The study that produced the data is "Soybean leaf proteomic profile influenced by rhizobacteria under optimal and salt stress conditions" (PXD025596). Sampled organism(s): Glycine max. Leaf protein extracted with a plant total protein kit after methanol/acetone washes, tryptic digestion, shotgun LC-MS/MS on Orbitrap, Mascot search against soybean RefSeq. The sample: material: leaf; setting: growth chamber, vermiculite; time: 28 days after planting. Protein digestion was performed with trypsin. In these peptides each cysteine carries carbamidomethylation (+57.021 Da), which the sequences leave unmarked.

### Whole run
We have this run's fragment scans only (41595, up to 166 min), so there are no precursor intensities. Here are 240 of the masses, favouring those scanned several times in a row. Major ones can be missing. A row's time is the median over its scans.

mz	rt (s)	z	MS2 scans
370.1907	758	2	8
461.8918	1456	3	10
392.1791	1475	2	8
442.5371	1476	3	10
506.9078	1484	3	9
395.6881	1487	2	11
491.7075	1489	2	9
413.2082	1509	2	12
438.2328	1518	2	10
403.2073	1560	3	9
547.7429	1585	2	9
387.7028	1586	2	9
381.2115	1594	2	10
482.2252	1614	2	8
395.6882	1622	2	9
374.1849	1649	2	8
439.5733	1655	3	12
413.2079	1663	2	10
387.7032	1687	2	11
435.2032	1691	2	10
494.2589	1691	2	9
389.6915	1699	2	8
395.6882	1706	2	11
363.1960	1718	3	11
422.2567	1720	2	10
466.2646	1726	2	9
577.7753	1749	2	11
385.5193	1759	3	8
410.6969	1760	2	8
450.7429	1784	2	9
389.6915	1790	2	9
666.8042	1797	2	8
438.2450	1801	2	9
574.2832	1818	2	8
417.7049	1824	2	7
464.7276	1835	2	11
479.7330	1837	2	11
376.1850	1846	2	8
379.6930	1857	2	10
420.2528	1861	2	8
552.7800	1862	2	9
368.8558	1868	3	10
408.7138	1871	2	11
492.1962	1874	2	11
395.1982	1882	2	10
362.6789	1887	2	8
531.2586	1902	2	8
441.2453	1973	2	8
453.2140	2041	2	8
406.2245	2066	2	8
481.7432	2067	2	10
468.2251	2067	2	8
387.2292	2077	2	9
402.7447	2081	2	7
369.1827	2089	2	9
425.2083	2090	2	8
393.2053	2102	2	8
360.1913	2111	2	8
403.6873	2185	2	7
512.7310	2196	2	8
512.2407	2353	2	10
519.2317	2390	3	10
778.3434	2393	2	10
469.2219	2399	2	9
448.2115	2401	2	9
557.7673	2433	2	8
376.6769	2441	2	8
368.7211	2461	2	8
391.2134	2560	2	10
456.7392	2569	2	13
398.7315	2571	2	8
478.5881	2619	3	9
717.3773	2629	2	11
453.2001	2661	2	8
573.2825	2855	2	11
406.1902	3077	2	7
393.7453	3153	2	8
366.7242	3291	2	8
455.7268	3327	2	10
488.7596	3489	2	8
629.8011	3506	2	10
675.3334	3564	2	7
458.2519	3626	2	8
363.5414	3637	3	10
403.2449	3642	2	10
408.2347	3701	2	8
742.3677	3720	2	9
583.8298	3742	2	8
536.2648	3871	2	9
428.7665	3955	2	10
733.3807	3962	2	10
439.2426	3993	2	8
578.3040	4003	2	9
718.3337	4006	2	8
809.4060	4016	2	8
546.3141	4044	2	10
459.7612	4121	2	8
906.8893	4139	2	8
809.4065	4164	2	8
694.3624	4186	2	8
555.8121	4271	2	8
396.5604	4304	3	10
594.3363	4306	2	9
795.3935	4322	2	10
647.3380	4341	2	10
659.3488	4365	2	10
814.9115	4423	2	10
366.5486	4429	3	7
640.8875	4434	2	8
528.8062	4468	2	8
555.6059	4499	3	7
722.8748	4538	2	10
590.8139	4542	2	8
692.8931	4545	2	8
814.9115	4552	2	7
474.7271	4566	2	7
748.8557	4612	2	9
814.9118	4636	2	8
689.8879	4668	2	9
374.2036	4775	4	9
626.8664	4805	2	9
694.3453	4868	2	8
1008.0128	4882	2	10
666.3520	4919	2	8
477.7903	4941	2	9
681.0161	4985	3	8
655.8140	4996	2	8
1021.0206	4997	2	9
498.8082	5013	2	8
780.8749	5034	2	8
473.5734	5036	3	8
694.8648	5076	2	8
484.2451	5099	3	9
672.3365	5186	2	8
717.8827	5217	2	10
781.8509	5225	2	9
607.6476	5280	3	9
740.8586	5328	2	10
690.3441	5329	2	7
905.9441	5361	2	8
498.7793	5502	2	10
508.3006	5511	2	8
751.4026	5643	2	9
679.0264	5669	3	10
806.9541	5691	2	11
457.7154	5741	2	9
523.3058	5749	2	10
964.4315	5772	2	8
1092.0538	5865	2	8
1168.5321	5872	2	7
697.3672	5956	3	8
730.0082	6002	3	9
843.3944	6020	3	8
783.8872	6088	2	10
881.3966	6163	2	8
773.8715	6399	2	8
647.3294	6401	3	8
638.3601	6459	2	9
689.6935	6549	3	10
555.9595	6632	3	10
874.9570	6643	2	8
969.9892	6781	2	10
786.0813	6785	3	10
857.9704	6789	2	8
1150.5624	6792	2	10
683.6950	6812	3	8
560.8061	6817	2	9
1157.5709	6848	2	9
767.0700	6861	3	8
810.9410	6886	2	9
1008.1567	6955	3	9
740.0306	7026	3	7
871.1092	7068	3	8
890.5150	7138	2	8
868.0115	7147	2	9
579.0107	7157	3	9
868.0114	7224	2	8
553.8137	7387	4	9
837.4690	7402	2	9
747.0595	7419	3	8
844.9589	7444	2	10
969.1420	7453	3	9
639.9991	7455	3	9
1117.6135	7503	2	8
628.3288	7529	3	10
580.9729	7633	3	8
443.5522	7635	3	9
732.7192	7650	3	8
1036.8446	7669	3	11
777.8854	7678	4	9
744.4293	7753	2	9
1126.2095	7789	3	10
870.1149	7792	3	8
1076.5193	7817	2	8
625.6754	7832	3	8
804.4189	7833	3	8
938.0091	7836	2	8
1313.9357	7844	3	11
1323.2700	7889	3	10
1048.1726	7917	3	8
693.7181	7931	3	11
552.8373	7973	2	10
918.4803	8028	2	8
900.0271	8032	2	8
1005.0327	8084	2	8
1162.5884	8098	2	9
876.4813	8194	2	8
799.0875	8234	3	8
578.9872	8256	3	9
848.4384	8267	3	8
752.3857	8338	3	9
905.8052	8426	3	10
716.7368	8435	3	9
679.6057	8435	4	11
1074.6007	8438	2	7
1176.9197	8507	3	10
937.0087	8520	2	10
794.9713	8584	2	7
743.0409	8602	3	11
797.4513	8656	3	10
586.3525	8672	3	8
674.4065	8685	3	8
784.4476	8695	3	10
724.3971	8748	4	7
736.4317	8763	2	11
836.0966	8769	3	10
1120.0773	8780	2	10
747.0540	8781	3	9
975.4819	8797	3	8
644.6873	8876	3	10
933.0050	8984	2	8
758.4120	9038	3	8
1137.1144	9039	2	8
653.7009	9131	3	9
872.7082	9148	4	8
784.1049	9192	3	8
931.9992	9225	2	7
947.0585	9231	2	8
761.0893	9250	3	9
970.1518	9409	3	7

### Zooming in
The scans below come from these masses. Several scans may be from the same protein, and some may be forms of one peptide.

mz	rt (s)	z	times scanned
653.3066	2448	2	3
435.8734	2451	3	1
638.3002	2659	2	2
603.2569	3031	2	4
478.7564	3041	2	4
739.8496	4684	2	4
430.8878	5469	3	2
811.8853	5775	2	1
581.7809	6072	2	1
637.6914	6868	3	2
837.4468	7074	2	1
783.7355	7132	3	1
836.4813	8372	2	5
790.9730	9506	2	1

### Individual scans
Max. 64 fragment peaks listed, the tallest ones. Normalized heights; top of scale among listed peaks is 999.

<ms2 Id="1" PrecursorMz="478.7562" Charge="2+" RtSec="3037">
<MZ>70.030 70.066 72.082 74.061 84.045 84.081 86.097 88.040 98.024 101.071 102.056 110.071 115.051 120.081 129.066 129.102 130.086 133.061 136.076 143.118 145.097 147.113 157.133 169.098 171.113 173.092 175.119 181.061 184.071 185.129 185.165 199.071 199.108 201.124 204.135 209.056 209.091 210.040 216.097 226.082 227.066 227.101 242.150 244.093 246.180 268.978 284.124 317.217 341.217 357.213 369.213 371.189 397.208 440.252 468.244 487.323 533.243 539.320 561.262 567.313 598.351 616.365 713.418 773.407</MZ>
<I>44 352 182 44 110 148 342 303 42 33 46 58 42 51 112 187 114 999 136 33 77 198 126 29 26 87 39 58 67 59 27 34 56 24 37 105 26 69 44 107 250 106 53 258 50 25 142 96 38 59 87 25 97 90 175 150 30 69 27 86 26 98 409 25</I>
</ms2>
First choice: DQPEGLAVK
Confidence in the match: 99%
Protein: Uncharacterized protein (LOC100500579, A0A0R0JRI4)
Fragment ions: 70.066 imm P; 72.082 imm V; 84.045 imm E-18; 84.081 imm K-17; 86.097 imm L/I; 88.040 a1; 101.071 imm Q; 102.056 imm E; 129.102 y1-18; 130.086 y1-17; 143.118 int. GL-28; 147.113 y1; 157.133 int. LA-28; 171.113 int. GL; 185.129 int. LA; 199.108 int. PE-28; 209.091 int. PE-18; 216.097 a2; 226.082 b2-18; 227.066 b2-17; 227.101 int. PE; 242.150 int. GLA; 244.093 b2; 246.180 y2; 284.124 int. PEG; 317.217 y3; 341.217 int. GLAV; 357.213 y7^2; 371.189 int. EGLA; 397.208 int. PEGL; 468.244 int. PEGLA; 487.323 y5; 567.313 int. PEGLAV; 598.351 y6-18; 616.365 y6; 713.418 y7

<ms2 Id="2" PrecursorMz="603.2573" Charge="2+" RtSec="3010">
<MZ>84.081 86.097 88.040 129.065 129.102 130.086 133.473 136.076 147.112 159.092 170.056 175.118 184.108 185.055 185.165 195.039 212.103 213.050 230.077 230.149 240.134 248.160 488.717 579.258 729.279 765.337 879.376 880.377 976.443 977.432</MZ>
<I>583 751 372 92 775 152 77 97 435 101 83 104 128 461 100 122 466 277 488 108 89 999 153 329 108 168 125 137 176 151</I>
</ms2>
First choice: DNPNWTDDTK
Confidence in the match: 99%
Protein: Lipoxygenase (LOX9, I1KH67)
Fragment ions: 84.081 imm K-17; 88.040 a1; 129.102 y1-18; 130.086 y1-17; 147.112 y1; 159.092 imm W; 184.108 int. NP-28; 212.103 int. NP; 213.050 b2-17; 230.077 b2; 230.149 y2-18; 248.160 y2; 488.717 y8^2; 579.258 y5; 729.279 int. PNWTDD; 765.337 y6; 879.376 y7; 880.377 y7 13C; 976.443 y8

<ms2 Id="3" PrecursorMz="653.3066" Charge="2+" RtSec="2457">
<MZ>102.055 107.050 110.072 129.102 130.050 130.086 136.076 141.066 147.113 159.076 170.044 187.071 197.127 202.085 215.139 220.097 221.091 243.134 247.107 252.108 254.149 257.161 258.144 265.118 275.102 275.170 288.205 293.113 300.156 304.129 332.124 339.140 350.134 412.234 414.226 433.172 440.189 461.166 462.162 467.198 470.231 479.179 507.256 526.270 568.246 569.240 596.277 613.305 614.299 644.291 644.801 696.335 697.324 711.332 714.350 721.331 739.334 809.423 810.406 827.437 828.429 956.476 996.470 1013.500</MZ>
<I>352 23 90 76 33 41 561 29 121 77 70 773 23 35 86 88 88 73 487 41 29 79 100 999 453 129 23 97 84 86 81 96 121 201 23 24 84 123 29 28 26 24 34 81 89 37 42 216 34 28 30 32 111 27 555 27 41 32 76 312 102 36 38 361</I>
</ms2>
First choice: EYGELTSNHQK
Confidence in the match: 99%
Protein: Lipoxygenase (LOX9, I1KH67)
Fragment ions: 102.055 a1; 110.072 imm H; 129.102 y1-18; 130.086 y1-17; 136.076 imm Y; 147.113 y1; 159.076 int. GE-28; 187.071 int. GE; 197.127 int. LT-18; 215.139 int. LT; 221.091 int. YG; 243.134 int. EL; 252.108 int. NH; 257.161 y2-18; 258.144 y2-17; 265.118 a2; 275.102 b2-18; 275.170 y2; 293.113 b2; 300.156 int. GEL; 332.124 b3-18; 339.140 int. SNH; 350.134 b3; 412.234 y3; 414.226 y7^2; 440.189 int. TSNH; 461.166 b4-18; 467.198 int. SNHQ; 470.231 y8-17^2; 479.179 b4; 507.256 y9^2; 526.270 y4; 596.277 y5-17; 613.305 y5; 644.801 p-17^2; 696.335 y6-18; 697.324 y6-17; 714.350 y6; 809.423 y7-18; 810.406 y7-17; 827.437 y7; 956.476 y8; 996.470 y9-17; 1013.500 y9

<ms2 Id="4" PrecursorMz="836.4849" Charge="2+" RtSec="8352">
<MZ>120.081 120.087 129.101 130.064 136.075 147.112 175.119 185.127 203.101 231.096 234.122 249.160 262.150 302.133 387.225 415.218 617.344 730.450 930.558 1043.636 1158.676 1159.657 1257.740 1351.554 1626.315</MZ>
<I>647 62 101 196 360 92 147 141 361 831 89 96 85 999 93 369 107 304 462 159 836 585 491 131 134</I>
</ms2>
First choice: TEALVDLTVIEILSR
Confidence in the match: 90%
Protein: Lipoxygenase (LOX9, I1KH67)
Fragment ions: 175.119 y1; 185.127 int. AL; 203.101 a2; 231.096 b2; 262.150 y2; 302.133 b3; 387.225 a4; 415.218 b4; 730.450 y6; 930.558 y8; 1043.636 y9; 1158.676 y10; 1257.740 y11

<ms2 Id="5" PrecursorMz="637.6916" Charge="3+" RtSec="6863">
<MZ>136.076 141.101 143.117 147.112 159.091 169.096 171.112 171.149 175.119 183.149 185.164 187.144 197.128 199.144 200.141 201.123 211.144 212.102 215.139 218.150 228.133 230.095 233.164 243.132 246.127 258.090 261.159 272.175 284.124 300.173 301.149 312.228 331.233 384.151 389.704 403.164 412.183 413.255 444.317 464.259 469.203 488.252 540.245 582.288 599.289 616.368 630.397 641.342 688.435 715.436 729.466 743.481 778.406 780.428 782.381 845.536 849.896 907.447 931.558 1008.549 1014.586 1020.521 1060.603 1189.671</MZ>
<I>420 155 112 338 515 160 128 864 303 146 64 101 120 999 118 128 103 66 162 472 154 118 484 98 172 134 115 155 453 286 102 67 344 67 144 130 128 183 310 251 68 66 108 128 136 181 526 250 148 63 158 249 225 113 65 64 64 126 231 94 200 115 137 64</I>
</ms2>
First choice: VVLPADQGAESTIWLIAK
Confidence in the match: 99%
Protein: Lipoxygenase (LOX9, I1KH67)
Fragment ions: 141.101 int. PA-28; 147.112 y1; 159.091 imm W; 169.096 int. PA; 171.149 a2; 183.149 int. LP-28; 187.144 int. TI-28; 197.128 int. TI-18; 199.144 b2; 200.141 y2-18; 201.123 y2-17; 211.144 int. LP; 215.139 int. TI; 218.150 y2; 272.175 int. IW-28; 284.124 int. PAD; 300.173 int. IW; 312.228 b3; 331.233 y3; 412.183 int. PADQ; 413.255 int. IWL; 444.317 y4; 469.203 int. PADQG; 488.252 int. STIW; 630.397 y5; 743.481 y6; 780.428 b8; 931.558 y8; 1060.603 y9

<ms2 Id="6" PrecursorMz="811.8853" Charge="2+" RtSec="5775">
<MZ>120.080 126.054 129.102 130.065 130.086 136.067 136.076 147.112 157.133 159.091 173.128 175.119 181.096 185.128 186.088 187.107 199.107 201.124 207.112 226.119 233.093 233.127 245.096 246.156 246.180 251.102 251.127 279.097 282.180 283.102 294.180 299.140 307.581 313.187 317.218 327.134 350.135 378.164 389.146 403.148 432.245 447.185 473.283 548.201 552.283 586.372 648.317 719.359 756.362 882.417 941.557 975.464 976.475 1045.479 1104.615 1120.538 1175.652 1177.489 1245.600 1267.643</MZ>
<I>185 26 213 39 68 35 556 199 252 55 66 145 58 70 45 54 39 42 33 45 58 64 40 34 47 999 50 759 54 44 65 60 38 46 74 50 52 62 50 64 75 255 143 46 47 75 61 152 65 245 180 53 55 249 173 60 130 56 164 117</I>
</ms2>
First choice: DYVSLYYATDDAVK
Confidence in the match: 99%
Protein: Lipoxygenase (LOX9, I1KH67)
Fragment ions: 129.102 y1-18; 130.086 y1-17; 136.076 imm Y; 147.112 y1; 173.128 int. SL-28; 187.107 int. VS; 201.124 int. SL; 246.180 y2; 251.102 a2; 279.097 b2; 299.140 int. YY-28; 317.218 y3; 327.134 int. YY; 378.164 b3; 432.245 y4; 447.185 b4-18; 648.317 y6; 719.359 y7; 882.417 y8; 1045.479 y9; 1245.600 y11

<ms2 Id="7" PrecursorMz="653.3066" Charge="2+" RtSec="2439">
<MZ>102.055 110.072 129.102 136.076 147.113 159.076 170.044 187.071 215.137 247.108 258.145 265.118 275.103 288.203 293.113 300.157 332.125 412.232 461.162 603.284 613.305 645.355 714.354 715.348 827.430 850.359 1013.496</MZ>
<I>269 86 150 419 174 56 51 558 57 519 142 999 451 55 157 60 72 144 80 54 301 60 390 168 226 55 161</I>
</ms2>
The same precursor as scan 3 and at about the same time. The peaks in common include scan 3's b2, y1, y3, y5, y6, y7 and y9.
First choice: EYGELTSNHQK
Confidence in the match: 99%
Protein: Lipoxygenase (LOX9, I1KH67)
Fragment ions: 102.055 a1; 110.072 imm H; 129.102 y1-18; 136.076 imm Y; 147.113 y1; 159.076 int. GE-28; 187.071 int. GE; 215.137 int. LT; 258.145 y2-17; 265.118 a2; 275.103 b2-18; 293.113 b2; 300.157 int. GEL; 332.125 b3-18; 412.232 y3; 461.162 b4-18; 613.305 y5; 714.354 y6; 827.430 y7; 1013.496 y9

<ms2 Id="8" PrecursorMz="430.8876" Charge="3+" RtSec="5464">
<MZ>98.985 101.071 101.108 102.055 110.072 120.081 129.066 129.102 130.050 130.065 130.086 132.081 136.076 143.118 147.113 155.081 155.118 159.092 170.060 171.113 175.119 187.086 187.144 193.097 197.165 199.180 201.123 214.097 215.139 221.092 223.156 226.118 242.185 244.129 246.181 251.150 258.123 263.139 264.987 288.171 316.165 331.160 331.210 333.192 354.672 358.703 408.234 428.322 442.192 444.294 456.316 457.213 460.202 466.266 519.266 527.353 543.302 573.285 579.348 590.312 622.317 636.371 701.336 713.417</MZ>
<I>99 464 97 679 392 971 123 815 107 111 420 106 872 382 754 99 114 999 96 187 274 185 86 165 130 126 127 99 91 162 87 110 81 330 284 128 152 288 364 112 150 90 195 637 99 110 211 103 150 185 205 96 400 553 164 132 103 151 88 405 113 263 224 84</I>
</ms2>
First choice: KDSELQAWWK
Confidence in the match: 99%
Protein: Lipoxygenase (LOX9, I1KH67)
Fragment ions: 101.071 imm Q; 101.108 a1; 102.055 imm E; 129.102 y1-18; 130.086 y1-17; 147.113 y1; 159.092 imm W; 226.118 b2-18; 244.129 b2; 316.165 y2-17; 331.160 b3; 333.192 y2; 442.192 b4-18; 460.202 b4; 519.266 y3; 573.285 b5; 590.312 y4; 701.336 b6

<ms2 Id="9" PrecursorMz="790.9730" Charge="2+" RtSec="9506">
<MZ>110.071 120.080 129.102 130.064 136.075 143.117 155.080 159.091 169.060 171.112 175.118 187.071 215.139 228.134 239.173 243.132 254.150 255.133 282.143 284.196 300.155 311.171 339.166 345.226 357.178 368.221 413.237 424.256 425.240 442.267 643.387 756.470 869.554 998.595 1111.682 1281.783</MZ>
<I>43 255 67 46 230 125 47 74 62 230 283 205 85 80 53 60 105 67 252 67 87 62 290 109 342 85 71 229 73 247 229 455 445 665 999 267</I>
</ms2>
First choice: EGIGILEILNAIVAR
Confidence in the match: 50%
Alternatives: EGIGIIEILNAIVAR, probability 50%
The sequence fits with Ile and with Leu.
Protein: Translation factor GUF1 homolog, chloroplastic (LOC100809693, A0A0R0KAP7)
Fragment ions under the best match: 143.117 int. GI-28; 169.060 b2-18; 171.112 int. GI; 175.118 y1; 187.071 b2; 215.139 int. LE-28; 228.134 int. LN; 243.132 int. LE; 282.143 b3-18; 284.196 int. IGI; 300.155 b3; 339.166 b4-18; 345.226 y3; 357.178 b4; 413.237 int. GILE; 643.387 y6; 756.470 y7; 869.554 y8; 998.595 y9; 1111.682 y10; 1281.783 y12

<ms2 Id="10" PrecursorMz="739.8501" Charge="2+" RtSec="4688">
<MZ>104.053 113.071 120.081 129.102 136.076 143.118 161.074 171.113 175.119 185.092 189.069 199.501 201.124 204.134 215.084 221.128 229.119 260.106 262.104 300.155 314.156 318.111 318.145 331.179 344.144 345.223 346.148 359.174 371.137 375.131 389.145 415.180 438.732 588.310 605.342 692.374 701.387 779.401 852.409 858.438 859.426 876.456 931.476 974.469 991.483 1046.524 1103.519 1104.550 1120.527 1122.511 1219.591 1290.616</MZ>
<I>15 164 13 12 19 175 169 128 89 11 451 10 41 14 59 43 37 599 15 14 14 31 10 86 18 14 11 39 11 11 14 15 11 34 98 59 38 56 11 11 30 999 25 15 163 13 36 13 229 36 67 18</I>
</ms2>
First choice: GMAVEDPSSPYGLR
Confidence in the match: 99%
Protein: Lipoxygenase (LOX9, I1KH67)
Fragment ions: 104.053 imm M; 136.076 imm Y; 143.118 int. AV-28; 161.074 a2; 171.113 int. AV; 175.119 y1; 185.092 int. PS; 189.069 b2; 201.124 int. VE-28; 229.119 int. VE; 260.106 b3; 300.155 int. AVE; 318.145 int. PYG; 331.179 a4; 344.144 int. VED; 345.223 y3; 359.174 b4; 415.180 int. AVED; 438.732 y8^2; 588.310 y5-17; 605.342 y5; 692.374 y6; 779.401 y7; 858.438 y8-18; 859.426 y8-17; 876.456 y8; 991.483 y9; 1120.527 y10; 1219.591 y11; 1290.616 y12

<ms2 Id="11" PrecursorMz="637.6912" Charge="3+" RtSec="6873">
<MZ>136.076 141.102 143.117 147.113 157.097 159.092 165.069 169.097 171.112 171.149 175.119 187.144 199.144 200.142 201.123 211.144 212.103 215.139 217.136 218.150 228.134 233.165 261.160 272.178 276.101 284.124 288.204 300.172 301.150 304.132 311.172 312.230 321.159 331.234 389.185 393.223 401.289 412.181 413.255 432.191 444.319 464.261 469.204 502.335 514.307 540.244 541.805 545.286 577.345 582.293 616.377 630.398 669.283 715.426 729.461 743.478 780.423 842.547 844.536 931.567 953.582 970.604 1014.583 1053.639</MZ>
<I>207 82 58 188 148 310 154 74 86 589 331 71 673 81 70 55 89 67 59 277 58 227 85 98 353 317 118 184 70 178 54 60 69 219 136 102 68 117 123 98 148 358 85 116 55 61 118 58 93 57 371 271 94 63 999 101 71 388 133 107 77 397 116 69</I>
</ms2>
Same precursor as scan 5 and at about the same time. The peaks in common include scan 5's b8, y1, y2, y3, y4, y5, y6 and y8.
First choice: VVLPADQGAESTIWLIAK
Confidence in the match: 99%
Protein: Lipoxygenase (LOX9, I1KH67)
Fragment ions: 147.113 y1; 159.092 imm W; 171.149 a2; 199.144 b2; 201.123 y2-17; 218.150 y2; 284.124 int. PAD; 312.230 b3; 331.234 y3; 412.181 int. PADQ; 413.255 int. IWL; 444.319 y4; 469.204 int. PADQG; 514.307 int. TIWL; 540.244 int. PADQGA; 630.398 y5; 743.478 y6; 780.423 b8; 844.536 y7; 931.567 y8
Looks chimeric with: GVM[Oxidation]QILNTIIR, charge 2, m/z 637.37; its peaks: 157.097 b2; 175.119 y1; 288.204 y2; 304.132 b3; 401.289 y3; 432.191 b4; 502.335 y4; 616.377 y5; 729.461 y6; 842.547 y7; 970.604 y8

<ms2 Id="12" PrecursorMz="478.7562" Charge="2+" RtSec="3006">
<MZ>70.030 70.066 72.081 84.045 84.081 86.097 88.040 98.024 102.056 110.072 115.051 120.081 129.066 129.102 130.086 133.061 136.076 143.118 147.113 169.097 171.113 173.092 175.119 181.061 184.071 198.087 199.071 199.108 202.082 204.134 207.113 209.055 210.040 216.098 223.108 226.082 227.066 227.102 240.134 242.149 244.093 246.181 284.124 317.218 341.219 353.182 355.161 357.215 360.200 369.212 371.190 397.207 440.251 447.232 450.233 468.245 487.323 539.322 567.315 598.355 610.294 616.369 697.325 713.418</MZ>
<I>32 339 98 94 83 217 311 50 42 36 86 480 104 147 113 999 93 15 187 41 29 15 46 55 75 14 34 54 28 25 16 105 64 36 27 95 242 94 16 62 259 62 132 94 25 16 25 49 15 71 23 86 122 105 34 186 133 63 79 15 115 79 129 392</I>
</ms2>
Same precursor as scan 1. The peaks in common include scan 1's b2, y1, y2, y3, y5, y6, y7 and y7^2.
First choice: DQPEGLAVK
Confidence in the match: 99%
Protein: Uncharacterized protein (LOC100500579, A0A0R0JRI4)
Fragment ions: 70.066 imm P; 72.081 imm V; 84.045 imm E-18; 84.081 imm K-17; 86.097 imm L/I; 88.040 a1; 102.056 imm E; 129.102 y1-18; 130.086 y1-17; 147.113 y1; 216.098 a2; 226.082 b2-18; 227.066 b2-17; 242.149 int. GLA; 244.093 b2; 246.181 y2; 284.124 int. PEG; 317.218 y3; 341.219 int. GLAV; 355.161 int. QPE; 357.215 y7^2; 371.190 int. EGLA; 397.207 int. PEGL; 468.245 int. PEGLA; 487.323 y5; 567.315 int. PEGLAV; 598.355 y6-18; 616.369 y6; 713.418 y7
Looks chimeric with: GGFSYSGQR, charge 2, m/z 479.72; its peaks: 115.051 b2; 175.119 y1; 360.200 y3; 447.232 y4; 610.294 y5; 697.325 y6

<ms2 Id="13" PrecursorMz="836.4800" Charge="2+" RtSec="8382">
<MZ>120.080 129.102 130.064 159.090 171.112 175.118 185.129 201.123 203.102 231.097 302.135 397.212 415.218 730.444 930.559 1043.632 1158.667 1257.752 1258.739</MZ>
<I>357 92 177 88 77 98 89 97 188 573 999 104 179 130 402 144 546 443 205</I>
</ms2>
The same precursor as scan 4. The peaks in common include that scan's b2, b3, b4, y1, y6, y8 and y10.
First choice: TEALVDLTVIEILSR
Confidence in the match: 99%
Protein: Lipoxygenase (LOX9, I1KH67)
Fragment ions: 175.118 y1; 185.129 int. AL; 201.123 int. TV; 203.102 a2; 231.097 b2; 302.135 b3; 415.218 b4; 730.444 y6; 930.559 y8; 1158.667 y10

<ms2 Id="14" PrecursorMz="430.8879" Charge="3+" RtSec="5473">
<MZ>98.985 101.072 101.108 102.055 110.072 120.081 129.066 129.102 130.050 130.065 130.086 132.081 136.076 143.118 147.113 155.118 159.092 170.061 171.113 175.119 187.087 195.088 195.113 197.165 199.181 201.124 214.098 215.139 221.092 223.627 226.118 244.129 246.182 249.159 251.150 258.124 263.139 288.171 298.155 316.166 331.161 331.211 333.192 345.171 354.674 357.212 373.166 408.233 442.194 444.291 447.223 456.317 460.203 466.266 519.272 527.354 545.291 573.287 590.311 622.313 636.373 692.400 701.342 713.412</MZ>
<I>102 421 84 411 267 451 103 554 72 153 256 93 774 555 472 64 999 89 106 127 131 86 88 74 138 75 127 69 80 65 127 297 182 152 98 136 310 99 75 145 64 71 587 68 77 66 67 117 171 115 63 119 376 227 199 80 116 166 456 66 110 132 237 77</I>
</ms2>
The same precursor as scan 8 and at about the same time. Shared peaks include scan 8's b3, b4, b5, b6, y1, y2, y3 and y4.
First choice: KDSELQAWWK
Confidence in the match: 99%
Protein: Lipoxygenase (LOX9, I1KH67)
Fragment ions: 101.072 imm Q; 101.108 a1; 102.055 imm E; 129.102 y1-18; 130.086 y1-17; 147.113 y1; 159.092 imm W; 226.118 b2-18; 244.129 b2; 316.166 y2-17; 331.161 b3; 333.192 y2; 442.194 b4-18; 460.203 b4; 519.272 y3; 545.291 a5; 573.287 b5; 590.311 y4; 701.342 b6

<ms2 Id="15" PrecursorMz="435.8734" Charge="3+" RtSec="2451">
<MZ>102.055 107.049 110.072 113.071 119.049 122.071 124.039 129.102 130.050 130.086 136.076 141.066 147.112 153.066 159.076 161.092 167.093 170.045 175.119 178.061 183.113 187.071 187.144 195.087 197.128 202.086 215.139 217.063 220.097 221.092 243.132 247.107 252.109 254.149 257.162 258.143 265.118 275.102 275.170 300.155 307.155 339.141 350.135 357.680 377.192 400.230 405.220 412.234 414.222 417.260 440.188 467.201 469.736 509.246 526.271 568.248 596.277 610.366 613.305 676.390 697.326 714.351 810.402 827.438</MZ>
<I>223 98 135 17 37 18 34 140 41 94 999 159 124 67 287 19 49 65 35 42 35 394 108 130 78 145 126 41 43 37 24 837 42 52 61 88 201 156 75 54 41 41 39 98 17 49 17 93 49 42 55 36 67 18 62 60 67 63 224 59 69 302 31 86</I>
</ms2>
Same neutral mass as scan 3, in a different charge state and at about the same time. Shared peaks include that scan's y1, y2, y3, y4, y5, y6, y7 and y7^2.
First choice: EYGELTSNHQK
Confidence in the match: 99%
Protein: Lipoxygenase (LOX9, I1KH67)
Fragment ions: 102.055 a1; 110.072 imm H; 129.102 y1-18; 130.086 y1-17; 136.076 imm Y; 147.112 y1; 159.076 int. GE-28; 187.071 int. GE; 187.144 int. LT-28; 197.128 int. LT-18; 215.139 int. LT; 221.092 int. YG; 243.132 int. EL; 252.109 int. NH; 257.162 y2-18; 258.143 y2-17; 265.118 a2; 275.102 b2-18; 275.170 y2; 300.155 int. GEL; 307.155 y5^2; 339.141 int. SNH; 350.135 b3; 357.680 y6^2; 405.220 y7-18^2; 412.234 y3; 414.222 y7^2; 440.188 int. TSNH; 467.201 int. SNHQ; 469.736 y8-18^2; 509.246 y4-17; 526.271 y4; 596.277 y5-17; 613.305 y5; 697.326 y6-17; 714.351 y6; 810.402 y7-17; 827.438 y7

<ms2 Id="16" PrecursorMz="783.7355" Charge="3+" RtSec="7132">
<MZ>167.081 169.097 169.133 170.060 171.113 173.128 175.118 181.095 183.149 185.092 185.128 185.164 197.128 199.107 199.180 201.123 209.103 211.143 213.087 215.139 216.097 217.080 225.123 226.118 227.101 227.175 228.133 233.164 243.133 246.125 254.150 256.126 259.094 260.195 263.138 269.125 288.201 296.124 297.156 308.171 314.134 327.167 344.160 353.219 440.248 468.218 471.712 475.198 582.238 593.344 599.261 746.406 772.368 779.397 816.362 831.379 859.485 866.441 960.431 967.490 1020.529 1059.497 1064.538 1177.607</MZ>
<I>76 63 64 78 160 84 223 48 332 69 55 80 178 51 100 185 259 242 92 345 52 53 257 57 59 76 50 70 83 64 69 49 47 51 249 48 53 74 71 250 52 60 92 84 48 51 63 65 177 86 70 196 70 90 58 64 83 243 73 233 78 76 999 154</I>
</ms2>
First choice: NGPAQMPYTVLLPTSGEGLTFR
Confidence in the match: 99%
Protein: Lipoxygenase (LOX9, I1KH67)
Fragment ions: 175.118 y1; 226.118 int. GPA; 269.125 b3; 297.156 int. PAQ; 468.218 b5; 582.238 b6-17; 593.344 y5; 599.261 b6; 779.397 y7; 866.441 y8; 960.431 b9; 967.490 y9; 1059.497 b10; 1064.538 y10; 1177.607 y11

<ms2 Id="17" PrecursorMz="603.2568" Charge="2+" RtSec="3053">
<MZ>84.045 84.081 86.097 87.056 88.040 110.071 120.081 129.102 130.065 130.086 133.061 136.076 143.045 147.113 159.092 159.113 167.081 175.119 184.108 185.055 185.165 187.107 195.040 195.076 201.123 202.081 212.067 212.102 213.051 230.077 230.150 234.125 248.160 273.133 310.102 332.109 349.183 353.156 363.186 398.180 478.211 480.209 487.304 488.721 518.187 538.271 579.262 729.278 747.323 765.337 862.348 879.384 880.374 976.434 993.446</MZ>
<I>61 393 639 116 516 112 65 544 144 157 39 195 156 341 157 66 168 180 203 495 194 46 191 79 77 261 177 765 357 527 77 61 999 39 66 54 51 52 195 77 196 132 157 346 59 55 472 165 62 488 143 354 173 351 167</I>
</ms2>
The same precursor as scan 2. Recurring here: that scan's b2, y1, y2, y5, y6, y7, y8 and y8^2.
First choice: DNPNWTDDTK
Confidence in the match: 99%
Protein: Lipoxygenase (LOX9, I1KH67)
Fragment ions: 84.081 imm K-17; 87.056 imm N; 88.040 a1; 129.102 y1-18; 130.086 y1-17; 147.113 y1; 159.092 imm W; 184.108 int. NP-28; 202.081 a2; 212.067 b2-18; 212.102 int. NP; 213.051 b2-17; 230.077 b2; 230.150 y2-18; 248.160 y2; 310.102 b3-17; 332.109 int. TDD; 363.186 y3; 398.180 int. PNW; 478.211 y4; 480.209 y8-17^2; 488.721 y8^2; 518.187 int. WTDD; 579.262 y5; 729.278 int. PNWTDD; 747.323 y6-18; 765.337 y6; 879.384 y7; 976.434 y8

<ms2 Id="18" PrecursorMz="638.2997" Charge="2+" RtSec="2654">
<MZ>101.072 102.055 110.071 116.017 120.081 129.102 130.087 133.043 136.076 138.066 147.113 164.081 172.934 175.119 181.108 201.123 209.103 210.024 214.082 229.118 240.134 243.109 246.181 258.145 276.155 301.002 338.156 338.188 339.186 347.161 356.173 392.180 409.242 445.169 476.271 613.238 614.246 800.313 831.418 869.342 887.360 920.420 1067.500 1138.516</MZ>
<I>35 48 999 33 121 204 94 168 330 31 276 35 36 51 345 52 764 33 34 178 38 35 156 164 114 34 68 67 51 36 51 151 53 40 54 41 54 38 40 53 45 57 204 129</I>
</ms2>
First choice: HAFSGGQDSIEK
Confidence in the match: 99%
Protein: Tryptophan--tRNA ligase, cytoplasmic (LOC100798713, I1LXN6)
Fragment ions: 101.072 imm Q; 102.055 imm E; 110.071 imm H; 120.081 imm F; 129.102 y1-18; 130.087 y1-17; 147.113 y1; 181.108 a2; 201.123 int. SI; 209.103 b2; 243.109 int. GGQ; 258.145 y2-18; 276.155 y2; 356.173 b3; 476.271 y4; 887.360 b9; 1067.500 y10

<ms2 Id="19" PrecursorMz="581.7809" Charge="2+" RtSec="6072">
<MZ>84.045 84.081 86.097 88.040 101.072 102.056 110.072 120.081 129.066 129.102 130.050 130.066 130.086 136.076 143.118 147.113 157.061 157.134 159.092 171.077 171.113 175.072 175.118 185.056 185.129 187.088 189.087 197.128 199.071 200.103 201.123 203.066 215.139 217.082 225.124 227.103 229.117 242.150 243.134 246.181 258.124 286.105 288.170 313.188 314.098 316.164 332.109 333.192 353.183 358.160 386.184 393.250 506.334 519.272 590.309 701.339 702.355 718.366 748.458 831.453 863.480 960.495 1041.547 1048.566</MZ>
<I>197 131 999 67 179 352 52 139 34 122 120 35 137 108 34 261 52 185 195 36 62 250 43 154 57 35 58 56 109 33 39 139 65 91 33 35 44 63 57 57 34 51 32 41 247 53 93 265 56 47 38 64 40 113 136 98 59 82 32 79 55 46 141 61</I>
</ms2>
Against scan 8, this peptide measures about 128.09 Da lighter. Shared peaks include scan 8's y1, y2, y3 and y4. Shifted by that mass: that scan's b3 to 203.066 (b2 here), b4 to 332.109 (b3 here).
First choice: DSELQAWWK
Confidence in the match: 99%
Protein: Lipoxygenase (LOX9, I1KH67)
Fragment ions: 84.045 imm E-18; 84.081 imm K-17; 86.097 imm L/I; 88.040 a1; 101.072 imm Q; 102.056 imm E; 129.102 y1-18; 130.086 y1-17; 147.113 y1; 159.092 imm W; 175.072 a2; 185.056 b2-18; 189.087 int. SE-28; 199.071 int. SE-18; 200.103 int. QA; 203.066 b2; 215.139 int. EL-28; 217.082 int. SE; 225.124 int. EL-18; 242.150 int. LQ; 243.134 int. EL; 258.124 int. AW; 313.188 int. LQA; 314.098 b3-18; 316.164 y2-17; 332.109 b3; 333.192 y2; 386.184 int. QAW; 519.272 y3; 590.309 y4; 701.339 y5-17; 718.366 y5; 831.453 y6; 960.495 y7

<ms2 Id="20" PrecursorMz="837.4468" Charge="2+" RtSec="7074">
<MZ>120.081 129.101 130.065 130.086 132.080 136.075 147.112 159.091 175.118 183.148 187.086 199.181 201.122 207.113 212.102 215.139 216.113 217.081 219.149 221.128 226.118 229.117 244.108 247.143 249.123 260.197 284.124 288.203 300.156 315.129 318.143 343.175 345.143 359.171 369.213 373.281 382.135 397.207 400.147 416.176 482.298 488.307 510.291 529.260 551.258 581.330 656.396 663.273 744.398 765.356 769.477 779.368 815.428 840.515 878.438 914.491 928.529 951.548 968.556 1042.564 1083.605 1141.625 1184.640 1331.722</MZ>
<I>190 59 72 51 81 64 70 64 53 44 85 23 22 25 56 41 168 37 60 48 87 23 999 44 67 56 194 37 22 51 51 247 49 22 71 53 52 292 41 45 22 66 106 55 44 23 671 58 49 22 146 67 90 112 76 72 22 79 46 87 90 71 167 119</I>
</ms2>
First choice: GWVFTDQALPADLIK
Confidence in the match: 99%
Protein: Lipoxygenase (LOX9, I1KH67)
Fragment ions: 120.081 imm F; 129.101 y1-18; 130.086 y1-17; 147.112 y1; 159.091 imm W; 201.122 int. DL-28; 216.113 a2; 217.081 int. TD; 219.149 int. VF-28; 221.128 int. FT-28; 229.117 int. DL; 244.108 b2; 247.143 int. VF; 249.123 int. FT; 260.197 y2; 284.124 int. PAD; 300.156 int. ADL; 315.129 int. DQA; 343.175 b3; 373.281 y3; 397.207 int. LPAD; 416.176 int. TDQA; 488.307 y4; 510.291 int. PADLI; 656.396 y6; 769.477 y7; 840.515 y8; 951.548 y9-17; 1083.605 y10; 1184.640 y11; 1331.722 y12

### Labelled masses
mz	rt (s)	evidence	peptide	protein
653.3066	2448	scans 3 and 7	EYGELTSNHQK	LOX9
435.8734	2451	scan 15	EYGELTSNHQK	LOX9
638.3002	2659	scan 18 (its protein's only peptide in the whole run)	HAFSGGQDSIEK	Tryptophan--tRNA ligase, cytoplasmic (I1LXN6) (rests on one peptide)
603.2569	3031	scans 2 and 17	DNPNWTDDTK	LOX9
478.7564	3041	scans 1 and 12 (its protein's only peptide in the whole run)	DQPEGLAVK	Uncharacterized protein (A0A0R0JRI4) (rests on one peptide)
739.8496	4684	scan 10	GMAVEDPSSPYGLR	LOX9
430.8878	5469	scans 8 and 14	KDSELQAWWK	LOX9
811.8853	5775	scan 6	DYVSLYYATDDAVK	LOX9
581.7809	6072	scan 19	DSELQAWWK	LOX9
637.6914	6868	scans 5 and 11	VVLPADQGAESTIWLIAK	LOX9
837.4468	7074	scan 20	GWVFTDQALPADLIK	LOX9
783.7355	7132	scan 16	NGPAQMPYTVLLPTSGEGLTFR	LOX9
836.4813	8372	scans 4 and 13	TEALVDLTVIEILSR	LOX9
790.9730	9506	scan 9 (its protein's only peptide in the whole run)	EGIGILEILNAIVAR (I or L uncertain)	Translation factor GUF1 homolog, chloroplastic (A0A0R0KAP7) (rests on one peptide)

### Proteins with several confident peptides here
- Scans 2, 3, 4, 5, 6, 7, 8, 10, 11, 13, 14, 15, 16, 17, 19 and 20: 10 peptides of Lipoxygenase (LOX9, I1KH67). These scans cover residues 493-510, 600-614, 616-629, 654-677, 749-759, 769-783, 795-804 and 836-857 of its 865 residues.